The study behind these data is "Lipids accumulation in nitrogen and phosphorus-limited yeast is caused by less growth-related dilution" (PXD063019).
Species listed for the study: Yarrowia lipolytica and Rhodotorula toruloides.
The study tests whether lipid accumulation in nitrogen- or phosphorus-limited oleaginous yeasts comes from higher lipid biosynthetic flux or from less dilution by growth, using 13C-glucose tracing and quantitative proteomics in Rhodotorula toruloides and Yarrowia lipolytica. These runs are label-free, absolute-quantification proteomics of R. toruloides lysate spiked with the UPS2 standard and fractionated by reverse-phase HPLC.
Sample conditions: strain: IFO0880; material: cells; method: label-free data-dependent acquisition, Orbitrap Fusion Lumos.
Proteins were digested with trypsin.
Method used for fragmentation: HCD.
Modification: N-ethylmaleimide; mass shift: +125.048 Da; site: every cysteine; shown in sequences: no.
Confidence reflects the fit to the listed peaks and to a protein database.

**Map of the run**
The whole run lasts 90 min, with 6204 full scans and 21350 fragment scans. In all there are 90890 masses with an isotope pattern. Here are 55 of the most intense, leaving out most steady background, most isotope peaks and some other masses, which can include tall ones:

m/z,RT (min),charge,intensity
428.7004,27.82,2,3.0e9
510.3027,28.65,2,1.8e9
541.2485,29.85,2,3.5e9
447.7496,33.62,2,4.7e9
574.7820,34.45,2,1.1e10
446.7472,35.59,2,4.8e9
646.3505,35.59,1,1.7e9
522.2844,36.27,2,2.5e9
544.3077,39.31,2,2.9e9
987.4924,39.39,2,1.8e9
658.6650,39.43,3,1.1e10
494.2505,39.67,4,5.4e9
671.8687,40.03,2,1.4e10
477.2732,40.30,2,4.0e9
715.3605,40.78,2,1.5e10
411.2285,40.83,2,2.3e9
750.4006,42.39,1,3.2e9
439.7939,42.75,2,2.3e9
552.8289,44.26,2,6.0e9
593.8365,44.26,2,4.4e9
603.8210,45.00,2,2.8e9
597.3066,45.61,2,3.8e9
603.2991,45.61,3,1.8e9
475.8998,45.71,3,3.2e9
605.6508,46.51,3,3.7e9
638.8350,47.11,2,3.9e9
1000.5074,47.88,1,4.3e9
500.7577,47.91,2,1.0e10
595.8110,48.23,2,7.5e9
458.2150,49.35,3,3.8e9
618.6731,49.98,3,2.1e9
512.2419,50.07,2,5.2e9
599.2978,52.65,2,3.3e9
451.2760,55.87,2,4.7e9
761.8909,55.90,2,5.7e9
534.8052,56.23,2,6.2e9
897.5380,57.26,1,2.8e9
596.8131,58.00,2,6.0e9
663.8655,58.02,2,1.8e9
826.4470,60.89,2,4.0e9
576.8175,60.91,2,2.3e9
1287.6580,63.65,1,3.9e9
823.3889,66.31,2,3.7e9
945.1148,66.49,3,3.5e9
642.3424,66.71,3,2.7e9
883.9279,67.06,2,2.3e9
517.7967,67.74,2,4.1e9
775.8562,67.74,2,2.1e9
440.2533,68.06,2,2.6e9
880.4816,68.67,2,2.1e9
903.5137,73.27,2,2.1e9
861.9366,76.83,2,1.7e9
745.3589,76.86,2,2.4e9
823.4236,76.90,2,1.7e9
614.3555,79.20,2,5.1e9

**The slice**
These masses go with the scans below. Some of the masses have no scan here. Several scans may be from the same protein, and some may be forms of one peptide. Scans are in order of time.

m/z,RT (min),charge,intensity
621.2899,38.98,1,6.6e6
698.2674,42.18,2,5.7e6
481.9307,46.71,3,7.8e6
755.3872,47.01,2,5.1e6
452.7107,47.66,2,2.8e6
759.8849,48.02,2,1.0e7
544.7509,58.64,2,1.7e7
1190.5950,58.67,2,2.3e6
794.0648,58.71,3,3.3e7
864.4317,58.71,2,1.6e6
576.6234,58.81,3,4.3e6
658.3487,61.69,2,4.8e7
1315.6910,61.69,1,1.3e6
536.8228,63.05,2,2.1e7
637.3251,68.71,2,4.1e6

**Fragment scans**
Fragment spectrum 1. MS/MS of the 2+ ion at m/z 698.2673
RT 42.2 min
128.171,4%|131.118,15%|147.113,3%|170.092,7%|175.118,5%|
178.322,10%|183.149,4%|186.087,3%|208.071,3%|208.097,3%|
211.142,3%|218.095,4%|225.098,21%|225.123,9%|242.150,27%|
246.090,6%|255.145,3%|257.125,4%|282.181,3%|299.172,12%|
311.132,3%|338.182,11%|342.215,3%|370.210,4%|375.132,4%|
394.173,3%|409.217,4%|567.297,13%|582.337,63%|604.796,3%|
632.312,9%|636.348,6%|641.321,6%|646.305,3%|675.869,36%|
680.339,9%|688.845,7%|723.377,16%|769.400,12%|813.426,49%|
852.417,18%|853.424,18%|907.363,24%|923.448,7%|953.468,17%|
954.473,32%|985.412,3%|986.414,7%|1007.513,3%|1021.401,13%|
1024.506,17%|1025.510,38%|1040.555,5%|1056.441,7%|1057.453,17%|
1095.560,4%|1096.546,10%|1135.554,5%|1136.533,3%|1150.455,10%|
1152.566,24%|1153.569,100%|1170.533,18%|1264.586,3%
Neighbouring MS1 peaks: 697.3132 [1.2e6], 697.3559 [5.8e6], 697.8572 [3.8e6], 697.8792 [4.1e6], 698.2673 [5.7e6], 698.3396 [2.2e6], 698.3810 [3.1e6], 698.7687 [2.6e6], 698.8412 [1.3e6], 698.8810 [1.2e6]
Leading candidate: NMENPEDCYR, 65% / something else, 35%
From: BY PROTMAP: gi|472581879|gb|EMS19594.1| checkpoint serine/threonine-protein kinase [Rhodosporidium toruloides NP11] gi|647402867|emb|CDR49069.1| RHTO0S22e02476g1_1 [Rhodosporidium toruloides] (FGENESH: predicted gene_15.116, A0A0K3CMT0), if the peptide is right
Ion assignments: 175.118 is y1, 218.095 is a2, 246.090 is b2, 338.182 is y2, 375.132 is b3, 907.363 is y6, 1021.401 is y7, 1150.455 is y8
Probably co-isolated: LQGAATESGASVFR, 2+, precursor 697.36. Ions: 242.150 is b2, 299.172 is b3, 370.210 is b4, 636.348 is y6, 723.377 is y7, 852.417 is y8, 953.468 is y9, 1024.506 is y10, 1152.566 is y12

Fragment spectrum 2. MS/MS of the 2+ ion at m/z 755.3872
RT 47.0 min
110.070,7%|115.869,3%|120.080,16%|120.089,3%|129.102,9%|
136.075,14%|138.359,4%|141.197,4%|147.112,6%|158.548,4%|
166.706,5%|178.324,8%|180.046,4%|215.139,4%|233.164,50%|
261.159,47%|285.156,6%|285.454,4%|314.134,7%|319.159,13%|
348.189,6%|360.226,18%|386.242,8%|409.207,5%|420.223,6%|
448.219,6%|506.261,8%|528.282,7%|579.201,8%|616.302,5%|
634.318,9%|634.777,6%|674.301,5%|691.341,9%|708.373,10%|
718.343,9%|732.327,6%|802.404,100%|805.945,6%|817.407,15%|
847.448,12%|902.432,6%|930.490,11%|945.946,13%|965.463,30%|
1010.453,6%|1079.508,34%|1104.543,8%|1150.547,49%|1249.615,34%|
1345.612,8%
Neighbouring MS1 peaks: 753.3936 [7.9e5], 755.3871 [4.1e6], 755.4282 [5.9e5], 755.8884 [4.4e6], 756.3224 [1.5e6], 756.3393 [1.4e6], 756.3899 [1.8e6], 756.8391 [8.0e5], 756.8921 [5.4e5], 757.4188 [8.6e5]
Leading candidate: FIVANYPAGASASNK, 99%
From: BY PROTMAP: gi|472581879|gb|EMS19594.1| checkpoint serine/threonine-protein kinase [Rhodosporidium toruloides NP11] gi|647402867|emb|CDR49069.1| RHTO0S22e02476g1_1 [Rhodosporidium toruloides] (FGENESH: predicted gene_15.116, A0A0K3CMT0)
Ion assignments: 120.080 is immonium F, 129.102 is y1-H2O, 136.075 is immonium Y, 147.112 is y1, 233.164 is a2, 261.159 is b2, 285.156 is VAN internal, 348.189 is y3, 360.226 is b3, 448.219 is VANY internal, 506.261 is y5, 528.282 is b5-NH3, 616.302 is y7-H2O, 634.318 is y7, 691.341 is b6-NH3, 708.373 is b6, 802.404 is y9, 965.463 is y10, 1079.508 is y11, 1150.547 is y12, 1249.615 is b13

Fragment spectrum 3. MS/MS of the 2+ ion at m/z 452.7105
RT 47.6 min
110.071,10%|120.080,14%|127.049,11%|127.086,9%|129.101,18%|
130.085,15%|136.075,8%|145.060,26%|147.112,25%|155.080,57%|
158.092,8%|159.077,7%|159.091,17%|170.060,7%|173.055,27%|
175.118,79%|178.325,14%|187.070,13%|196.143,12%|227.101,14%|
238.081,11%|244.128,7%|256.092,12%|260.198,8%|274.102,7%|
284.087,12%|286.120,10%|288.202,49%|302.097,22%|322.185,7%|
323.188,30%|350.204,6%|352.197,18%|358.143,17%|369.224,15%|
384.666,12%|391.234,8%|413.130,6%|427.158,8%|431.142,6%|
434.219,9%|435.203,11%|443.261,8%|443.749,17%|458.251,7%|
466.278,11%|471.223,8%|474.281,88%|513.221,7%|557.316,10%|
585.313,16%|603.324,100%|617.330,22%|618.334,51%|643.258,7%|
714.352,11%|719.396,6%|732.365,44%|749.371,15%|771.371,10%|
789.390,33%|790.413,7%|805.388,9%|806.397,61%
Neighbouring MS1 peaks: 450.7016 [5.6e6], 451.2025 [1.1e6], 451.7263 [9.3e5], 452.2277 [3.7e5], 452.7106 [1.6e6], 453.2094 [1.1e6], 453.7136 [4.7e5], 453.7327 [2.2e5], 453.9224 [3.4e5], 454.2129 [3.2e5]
Leading candidate: DGEEWLR, 99%
From: BY PROTMAP: gi|472588583|gb|EMS26055.1| phosphopantothenate-cysteine ligase [Rhodosporidium toruloides NP11] gi|647396372|emb|CDR38498.1| RHTO0S03e10176g1_1 [Rhodosporidium toruloides] (FGENESH: predicted gene_1.451, A0A0K3C7W7)
Ion assignments: 145.060 is a2, 158.092 is y1-NH3, 159.077 is GE-CO internal, 159.091 is immonium W, 173.055 is b2, 175.118 is y1, 187.070 is GE internal, 274.102 is a3, 284.087 is b3-H2O, 288.202 is y2, 302.097 is b3, 413.130 is b4-H2O, 431.142 is b4, 474.281 is y3, 585.313 is y4-H2O, 603.324 is y4, 714.352 is y5-H2O, 732.365 is y5, 771.371 is y6-H2O, 789.390 is y6

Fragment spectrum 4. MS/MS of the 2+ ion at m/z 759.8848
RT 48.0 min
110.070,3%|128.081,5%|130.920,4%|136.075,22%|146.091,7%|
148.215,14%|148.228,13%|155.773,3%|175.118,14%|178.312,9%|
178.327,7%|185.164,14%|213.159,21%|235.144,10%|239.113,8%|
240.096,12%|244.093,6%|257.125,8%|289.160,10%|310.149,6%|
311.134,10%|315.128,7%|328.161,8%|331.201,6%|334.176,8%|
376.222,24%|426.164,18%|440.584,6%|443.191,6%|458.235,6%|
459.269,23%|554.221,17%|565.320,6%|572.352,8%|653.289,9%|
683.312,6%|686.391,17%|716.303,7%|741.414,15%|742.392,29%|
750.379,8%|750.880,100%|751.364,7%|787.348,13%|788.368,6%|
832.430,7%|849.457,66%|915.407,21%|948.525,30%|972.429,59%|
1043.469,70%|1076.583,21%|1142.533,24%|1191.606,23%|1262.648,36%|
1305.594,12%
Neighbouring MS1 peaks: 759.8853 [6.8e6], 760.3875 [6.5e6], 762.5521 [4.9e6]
Leading candidate: QQADQVYNLGINR, 99%
From: BY PROTMAP: gi|472581879|gb|EMS19594.1| checkpoint serine/threonine-protein kinase [Rhodosporidium toruloides NP11] gi|647402867|emb|CDR49069.1| RHTO0S22e02476g1_1 [Rhodosporidium toruloides] (FGENESH: predicted gene_15.116, A0A0K3CMT0)
Ion assignments: 136.075 is immonium Y, 175.118 is y1, 239.113 is b2-H2O, 240.096 is b2-NH3, 244.093 is DQ internal, 257.125 is b2, 289.160 is y2, 310.149 is b3-H2O, 311.134 is b3-NH3, 315.128 is QAD internal, 328.161 is b3, 426.164 is b4-NH3, 443.191 is b4, 459.269 is y4, 554.221 is b5-NH3, 572.352 is y5, 653.289 is b6-NH3, 686.391 is y6, 750.880 is prec-H2O^2, 751.364 is prec-NH3^2, 832.430 is y7-NH3, 849.457 is y7, 948.525 is y8, 1043.469 is b9-NH3, 1076.583 is y9, 1191.606 is y10, 1262.648 is y11

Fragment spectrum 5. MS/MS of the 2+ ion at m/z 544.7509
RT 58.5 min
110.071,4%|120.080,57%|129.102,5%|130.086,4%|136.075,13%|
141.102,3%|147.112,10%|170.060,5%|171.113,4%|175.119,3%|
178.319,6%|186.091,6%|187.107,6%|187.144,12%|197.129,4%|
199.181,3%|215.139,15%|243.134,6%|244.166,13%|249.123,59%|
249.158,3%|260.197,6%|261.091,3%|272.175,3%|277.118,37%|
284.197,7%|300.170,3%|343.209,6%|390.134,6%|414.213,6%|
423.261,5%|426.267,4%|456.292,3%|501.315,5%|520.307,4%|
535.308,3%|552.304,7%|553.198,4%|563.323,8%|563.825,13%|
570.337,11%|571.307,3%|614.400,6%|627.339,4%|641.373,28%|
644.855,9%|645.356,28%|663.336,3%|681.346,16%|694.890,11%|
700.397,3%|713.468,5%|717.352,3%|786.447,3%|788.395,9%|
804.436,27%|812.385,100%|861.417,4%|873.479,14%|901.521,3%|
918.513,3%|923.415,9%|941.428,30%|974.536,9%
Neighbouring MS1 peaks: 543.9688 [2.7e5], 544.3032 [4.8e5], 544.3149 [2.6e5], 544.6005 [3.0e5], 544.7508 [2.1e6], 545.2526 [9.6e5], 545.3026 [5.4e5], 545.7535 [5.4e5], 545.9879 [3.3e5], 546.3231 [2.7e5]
Leading candidate: FEMEEYLK, 99%
From: BY PROTMAP: gi|472581879|gb|EMS19594.1| checkpoint serine/threonine-protein kinase [Rhodosporidium toruloides NP11] gi|647402867|emb|CDR49069.1| RHTO0S22e02476g1_1 [Rhodosporidium toruloides] (FGENESH: predicted gene_15.116, A0A0K3CMT0)
Ion assignments: 120.080 is immonium F, 129.102 is y1-H2O, 130.086 is y1-NH3, 136.075 is immonium Y, 147.112 is y1, 249.123 is a2, 260.197 is y2, 261.091 is EM internal, 277.118 is b2, 390.134 is EME internal, 423.261 is y3, 552.304 is y4, 553.198 is MEEY internal, 663.336 is y5-H2O, 681.346 is y5, 812.385 is y6, 923.415 is y7-H2O, 941.428 is y7

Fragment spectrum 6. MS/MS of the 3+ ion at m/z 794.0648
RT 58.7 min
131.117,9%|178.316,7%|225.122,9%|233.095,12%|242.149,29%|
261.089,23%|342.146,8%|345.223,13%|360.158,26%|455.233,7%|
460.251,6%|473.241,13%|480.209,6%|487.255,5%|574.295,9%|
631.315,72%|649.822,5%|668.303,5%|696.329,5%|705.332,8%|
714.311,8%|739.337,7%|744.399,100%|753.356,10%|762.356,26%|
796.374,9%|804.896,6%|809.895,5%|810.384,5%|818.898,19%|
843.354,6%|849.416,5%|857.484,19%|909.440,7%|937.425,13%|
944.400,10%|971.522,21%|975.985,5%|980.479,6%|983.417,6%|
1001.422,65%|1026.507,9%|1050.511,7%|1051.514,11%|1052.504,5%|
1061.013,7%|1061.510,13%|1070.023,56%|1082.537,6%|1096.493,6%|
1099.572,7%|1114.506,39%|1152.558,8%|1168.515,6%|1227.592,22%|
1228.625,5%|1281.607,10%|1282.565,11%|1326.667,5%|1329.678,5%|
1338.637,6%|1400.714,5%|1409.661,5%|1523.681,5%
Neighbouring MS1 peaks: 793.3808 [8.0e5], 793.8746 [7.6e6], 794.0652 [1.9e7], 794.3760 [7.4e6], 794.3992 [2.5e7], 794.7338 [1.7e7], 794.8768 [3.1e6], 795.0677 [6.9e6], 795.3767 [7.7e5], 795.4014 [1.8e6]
Leading candidate: LQSTGGDHLAATEQNILGNDLGR, 99%
From: Sugar phosphate phosphatase (FGENESH: predicted gene_13.192, A0A0K3CTE6)
Ion assignments: 225.122 is b2-NH3, 242.149 is b2, 345.223 is y3, 460.251 is y4, 487.255 is b5, 574.295 is y5, 631.315 is y6, 696.329 is b14-H2O^2, 705.332 is b14^2, 744.399 is y7, 753.356 is b15-H2O^2, 762.356 is b15^2, 809.895 is b16-H2O^2, 810.384 is b16-NH3^2, 818.898 is b16^2, 857.484 is y8, 909.440 is b9, 971.522 is y9, 975.985 is y19^2, 980.479 is b10, 1026.507 is y20^2, 1051.514 is b11, 1061.013 is y21-H2O^2, 1061.510 is y21-NH3^2, 1070.023 is y21^2, 1099.572 is y10, 1152.558 is b12, 1228.625 is y11, 1281.607 is b13, 1329.678 is y12, 1400.714 is y13, 1409.661 is b14

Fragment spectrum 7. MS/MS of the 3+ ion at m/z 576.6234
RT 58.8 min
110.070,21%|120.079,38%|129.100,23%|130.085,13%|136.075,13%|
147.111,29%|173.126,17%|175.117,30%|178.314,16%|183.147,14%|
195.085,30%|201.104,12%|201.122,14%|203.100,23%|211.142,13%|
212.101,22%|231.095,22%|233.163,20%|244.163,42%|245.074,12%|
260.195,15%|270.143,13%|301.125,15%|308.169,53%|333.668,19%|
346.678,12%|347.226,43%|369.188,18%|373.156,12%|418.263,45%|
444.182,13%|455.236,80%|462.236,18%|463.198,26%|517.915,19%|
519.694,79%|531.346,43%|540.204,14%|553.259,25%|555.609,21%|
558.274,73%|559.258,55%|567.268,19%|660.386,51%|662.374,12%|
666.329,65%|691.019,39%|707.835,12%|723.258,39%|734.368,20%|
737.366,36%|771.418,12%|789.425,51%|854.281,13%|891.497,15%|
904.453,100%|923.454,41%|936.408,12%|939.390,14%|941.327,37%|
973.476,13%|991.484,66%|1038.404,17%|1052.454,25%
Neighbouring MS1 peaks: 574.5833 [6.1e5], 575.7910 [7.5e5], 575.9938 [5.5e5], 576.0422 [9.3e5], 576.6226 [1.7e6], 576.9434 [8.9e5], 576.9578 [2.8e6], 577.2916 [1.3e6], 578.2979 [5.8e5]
Leading candidate: GHLFPNASDEELASLK, 99%
From: Sugar phosphate phosphatase (FGENESH: predicted gene_13.192, A0A0K3CTE6)
Ion assignments: 110.070 is immonium H, 120.079 is immonium F, 129.100 is y1-H2O, 130.085 is y1-NH3, 147.111 is y1, 195.085 is b2, 201.122 is y4-NH3^2, 212.101 is PN internal, 245.074 is DE internal, 260.195 is y2, 308.169 is b3, 333.668 is b6^2, 347.226 is y3, 369.188 is b7^2, 418.263 is y4, 455.236 is b4, 531.346 is y5, 660.386 is y6, 666.329 is b6, 737.366 is b7, 771.418 is y7-H2O, 789.425 is y7, 904.453 is y8, 973.476 is y9-H2O, 991.484 is y9

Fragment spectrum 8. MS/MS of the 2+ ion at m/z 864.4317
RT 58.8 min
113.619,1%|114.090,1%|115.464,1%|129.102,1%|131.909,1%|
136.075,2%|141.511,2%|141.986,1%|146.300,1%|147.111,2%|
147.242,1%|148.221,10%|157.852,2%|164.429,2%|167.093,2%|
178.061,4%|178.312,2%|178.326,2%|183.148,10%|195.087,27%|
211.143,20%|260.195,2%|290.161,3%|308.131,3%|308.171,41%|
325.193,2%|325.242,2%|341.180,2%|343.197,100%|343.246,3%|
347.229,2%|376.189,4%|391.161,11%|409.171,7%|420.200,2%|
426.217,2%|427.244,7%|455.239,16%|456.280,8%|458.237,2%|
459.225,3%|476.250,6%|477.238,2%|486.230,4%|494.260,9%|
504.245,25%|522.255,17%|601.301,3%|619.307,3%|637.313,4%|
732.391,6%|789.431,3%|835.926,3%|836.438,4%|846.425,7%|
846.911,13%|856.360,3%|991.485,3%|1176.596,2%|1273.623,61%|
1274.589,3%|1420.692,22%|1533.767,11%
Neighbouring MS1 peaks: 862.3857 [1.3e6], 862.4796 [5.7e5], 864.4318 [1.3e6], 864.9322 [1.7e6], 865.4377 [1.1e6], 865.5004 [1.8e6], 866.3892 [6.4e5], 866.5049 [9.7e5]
Same neutral mass as scan 7, at another charge and at about the same time. The peaks in common include scan 7's b2, b3, b4, y1, y2, y3, y7 and y9.
Leading candidate: GHLFPNASDEELASLK, 99%
From: Sugar phosphate phosphatase (FGENESH: predicted gene_13.192, A0A0K3CTE6)
Ion assignments: 129.102 is y1-H2O, 147.111 is y1, 167.093 is a2, 195.087 is b2, 260.195 is y2, 290.161 is b3-H2O, 308.171 is b3, 347.229 is y3, 427.244 is a4, 455.239 is b4, 637.313 is y12^2, 789.431 is y7, 835.926 is y15^2, 991.485 is y9, 1273.623 is y12, 1420.692 is y13, 1533.767 is y14

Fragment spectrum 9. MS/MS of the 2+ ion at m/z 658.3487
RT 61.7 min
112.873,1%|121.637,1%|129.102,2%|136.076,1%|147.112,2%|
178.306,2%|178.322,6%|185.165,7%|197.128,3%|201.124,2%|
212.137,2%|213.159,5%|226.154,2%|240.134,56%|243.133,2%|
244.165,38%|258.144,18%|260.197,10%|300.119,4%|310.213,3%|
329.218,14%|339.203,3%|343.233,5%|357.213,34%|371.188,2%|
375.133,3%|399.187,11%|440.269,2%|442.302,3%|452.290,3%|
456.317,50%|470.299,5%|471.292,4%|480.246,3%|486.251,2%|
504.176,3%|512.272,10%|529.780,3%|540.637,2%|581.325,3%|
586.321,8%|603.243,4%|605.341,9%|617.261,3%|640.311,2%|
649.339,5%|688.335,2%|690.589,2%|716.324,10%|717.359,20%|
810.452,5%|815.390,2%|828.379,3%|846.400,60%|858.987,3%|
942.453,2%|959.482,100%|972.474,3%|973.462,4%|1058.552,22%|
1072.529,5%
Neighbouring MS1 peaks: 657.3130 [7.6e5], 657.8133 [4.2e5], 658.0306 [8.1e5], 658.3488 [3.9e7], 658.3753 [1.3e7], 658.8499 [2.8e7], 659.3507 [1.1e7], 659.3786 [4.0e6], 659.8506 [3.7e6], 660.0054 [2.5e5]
Leading candidate: GSLVIEMDQVPK, 99%
From: BY PROTMAP: gi|472588583|gb|EMS26055.1| phosphopantothenate-cysteine ligase [Rhodosporidium toruloides NP11] gi|647396372|emb|CDR38498.1| RHTO0S03e10176g1_1 [Rhodosporidium toruloides] (FGENESH: predicted gene_1.451, A0A0K3C7W7)
Ion assignments: 129.102 is y1-H2O, 147.112 is y1, 185.165 is LV-CO internal, 197.128 is VP internal, 201.124 is SL internal, 213.159 is LV internal, 226.154 is y2-H2O, 240.134 is b3-H2O, 243.133 is IE internal, 244.165 is y2, 258.144 is b3, 329.218 is a4, 339.203 is b4-H2O, 343.233 is y3, 357.213 is b4, 375.133 is MDQ internal, 442.302 is a5, 452.290 is b5-H2O, 470.299 is b5, 471.292 is y4, 480.246 is y8^2, 504.176 is EMDQ internal, 529.780 is y9^2, 581.325 is b6-H2O, 586.321 is y5, 649.339 is prec-H2O^2, 717.359 is y6, 846.400 is y7, 942.453 is y8-NH3, 959.482 is y8, 973.462 is b9, 1058.552 is y9, 1072.529 is b10

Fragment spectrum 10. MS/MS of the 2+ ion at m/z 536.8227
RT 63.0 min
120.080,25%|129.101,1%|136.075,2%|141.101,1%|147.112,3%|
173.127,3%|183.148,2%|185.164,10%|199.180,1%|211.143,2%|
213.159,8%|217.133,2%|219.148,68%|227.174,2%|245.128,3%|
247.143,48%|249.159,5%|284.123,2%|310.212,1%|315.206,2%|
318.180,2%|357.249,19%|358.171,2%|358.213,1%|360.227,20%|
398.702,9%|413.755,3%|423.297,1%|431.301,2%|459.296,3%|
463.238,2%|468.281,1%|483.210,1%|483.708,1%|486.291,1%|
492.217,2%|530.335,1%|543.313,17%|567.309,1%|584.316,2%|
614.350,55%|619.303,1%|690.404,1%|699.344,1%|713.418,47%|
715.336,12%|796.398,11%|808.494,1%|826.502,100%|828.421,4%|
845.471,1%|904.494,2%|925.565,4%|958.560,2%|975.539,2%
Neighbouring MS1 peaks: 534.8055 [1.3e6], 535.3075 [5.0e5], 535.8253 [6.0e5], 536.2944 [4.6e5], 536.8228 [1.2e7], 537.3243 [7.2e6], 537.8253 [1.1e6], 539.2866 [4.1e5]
Leading candidate: FVLVAGEPLK, 99%
From: Mitochondrial distribution and morphology protein 34 (MDM34, A0A511KJR1)
Ion assignments: 120.080 is immonium F, 129.101 is y1-H2O, 147.112 is y1, 183.148 is PL-CO internal, 185.164 is VL-CO internal, 211.143 is PL internal, 213.159 is VL internal, 219.148 is a2, 247.143 is b2, 284.123 is GEP internal, 357.249 is y3, 360.227 is b3, 413.755 is y8^2, 431.301 is a4, 459.296 is b4, 468.281 is y4-H2O, 486.291 is y4, 530.335 is b5, 543.313 is y5, 614.350 is y6, 713.418 is y7, 808.494 is y8-H2O, 826.502 is y8, 925.565 is y9

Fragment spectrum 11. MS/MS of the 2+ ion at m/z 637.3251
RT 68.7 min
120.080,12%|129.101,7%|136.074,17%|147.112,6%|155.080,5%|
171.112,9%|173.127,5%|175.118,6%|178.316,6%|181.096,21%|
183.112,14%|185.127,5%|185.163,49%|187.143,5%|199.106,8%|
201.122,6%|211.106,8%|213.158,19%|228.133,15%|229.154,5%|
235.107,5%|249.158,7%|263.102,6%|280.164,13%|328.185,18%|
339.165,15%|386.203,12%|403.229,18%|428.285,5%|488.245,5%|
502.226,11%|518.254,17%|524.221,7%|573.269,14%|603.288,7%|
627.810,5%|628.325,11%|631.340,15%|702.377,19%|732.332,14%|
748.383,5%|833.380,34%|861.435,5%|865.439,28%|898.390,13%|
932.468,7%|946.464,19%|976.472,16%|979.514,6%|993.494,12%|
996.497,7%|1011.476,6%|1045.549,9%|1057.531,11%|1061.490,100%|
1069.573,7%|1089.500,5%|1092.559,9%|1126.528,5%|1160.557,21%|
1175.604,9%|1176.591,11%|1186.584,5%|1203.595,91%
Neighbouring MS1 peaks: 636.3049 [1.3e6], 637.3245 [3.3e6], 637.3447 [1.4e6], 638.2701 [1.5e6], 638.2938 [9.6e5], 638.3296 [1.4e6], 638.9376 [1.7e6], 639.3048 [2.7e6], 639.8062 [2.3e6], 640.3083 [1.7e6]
Leading candidate: IVDLTECISR, 99%
From: Sugar phosphate phosphatase (FGENESH: predicted gene_13.192, A0A0K3CTE6)
Ion assignments: 175.118 is y1, 185.163 is a2, 213.158 is b2, 328.185 is b3, 603.288 is y4, 732.332 is y5, 833.380 is y6, 946.464 is y7, 1061.490 is y8, 1160.557 is y9

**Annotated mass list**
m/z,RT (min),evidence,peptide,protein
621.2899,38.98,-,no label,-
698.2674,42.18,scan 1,NMENPEDCYR (uncertain),"BY PROTMAP: gi|472581879|gb|EMS19594.1| checkpoint serine/threonine-protein kinase [Rhodosporidium toruloides NP11] gi|647402867|emb|CDR49069.1| RHTO0S22e02476g1_1 [Rhodosporidium toruloides] (A0A0K3CMT0), if the peptide is right"
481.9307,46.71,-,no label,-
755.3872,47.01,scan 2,FIVANYPAGASASNK,BY PROTMAP: gi|472581879|gb|EMS19594.1| checkpoint serine/threonine-protein kinase [Rhodosporidium toruloides NP11] gi|647402867|emb|CDR49069.1| RHTO0S22e02476g1_1 [Rhodosporidium toruloides] (A0A0K3CMT0)
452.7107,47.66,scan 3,DGEEWLR,BY PROTMAP: gi|472588583|gb|EMS26055.1| phosphopantothenate-cysteine ligase [Rhodosporidium toruloides NP11] gi|647396372|emb|CDR38498.1| RHTO0S03e10176g1_1 [Rhodosporidium toruloides] (A0A0K3C7W7)
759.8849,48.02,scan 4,QQADQVYNLGINR,BY PROTMAP: gi|472581879|gb|EMS19594.1| checkpoint serine/threonine-protein kinase [Rhodosporidium toruloides NP11] gi|647402867|emb|CDR49069.1| RHTO0S22e02476g1_1 [Rhodosporidium toruloides] (A0A0K3CMT0)
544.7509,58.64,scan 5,FEMEEYLK,BY PROTMAP: gi|472581879|gb|EMS19594.1| checkpoint serine/threonine-protein kinase [Rhodosporidium toruloides NP11] gi|647402867|emb|CDR49069.1| RHTO0S22e02476g1_1 [Rhodosporidium toruloides] (A0A0K3CMT0)
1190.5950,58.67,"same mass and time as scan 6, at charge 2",LQSTGGDHLAATEQNILGNDLGR,Sugar phosphate phosphatase (A0A0K3CTE6)
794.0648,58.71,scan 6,LQSTGGDHLAATEQNILGNDLGR,Sugar phosphate phosphatase (A0A0K3CTE6)
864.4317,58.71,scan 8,GHLFPNASDEELASLK,Sugar phosphate phosphatase (A0A0K3CTE6)
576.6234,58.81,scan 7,GHLFPNASDEELASLK,Sugar phosphate phosphatase (A0A0K3CTE6)
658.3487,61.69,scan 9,GSLVIEMDQVPK,BY PROTMAP: gi|472588583|gb|EMS26055.1| phosphopantothenate-cysteine ligase [Rhodosporidium toruloides NP11] gi|647396372|emb|CDR38498.1| RHTO0S03e10176g1_1 [Rhodosporidium toruloides] (A0A0K3C7W7)
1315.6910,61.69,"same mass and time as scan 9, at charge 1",GSLVIEMDQVPK,BY PROTMAP: gi|472588583|gb|EMS26055.1| phosphopantothenate-cysteine ligase [Rhodosporidium toruloides NP11] gi|647396372|emb|CDR38498.1| RHTO0S03e10176g1_1 [Rhodosporidium toruloides] (A0A0K3C7W7)
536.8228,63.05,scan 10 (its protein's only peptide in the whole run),FVLVAGEPLK,MDM34 (rests on one peptide)
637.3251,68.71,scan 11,IVDLTECISR,Sugar phosphate phosphatase (A0A0K3CTE6)

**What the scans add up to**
- Scans 2, 4 and 5: 3 peptides of BY PROTMAP: gi|472581879|gb|EMS19594.1| checkpoint serine/threonine-protein kinase [Rhodosporidium toruloides NP11] gi|647402867|emb|CDR49069.1| RHTO0S22e02476g1_1 [Rhodosporidium toruloides] (FGENESH: predicted gene_15.116, A0A0K3CMT0). These scans cover residues 109-123, 195-207 and 1470-1477 of its 1501 residues. Scan 1 may belong here too.
- Scans 3 and 9: 2 peptides of BY PROTMAP: gi|472588583|gb|EMS26055.1| phosphopantothenate-cysteine ligase [Rhodosporidium toruloides NP11] gi|647396372|emb|CDR38498.1| RHTO0S03e10176g1_1 [Rhodosporidium toruloides] (FGENESH: predicted gene_1.451, A0A0K3C7W7). These scans cover residues 270-281 and 342-348 of its 381 residues.
- Scans 6, 7, 8 and 11: 3 peptides of Sugar phosphate phosphatase (FGENESH: predicted gene_13.192, A0A0K3CTE6). These scans cover residues 99-108, 255-277 and 355-370 of its 510 residues.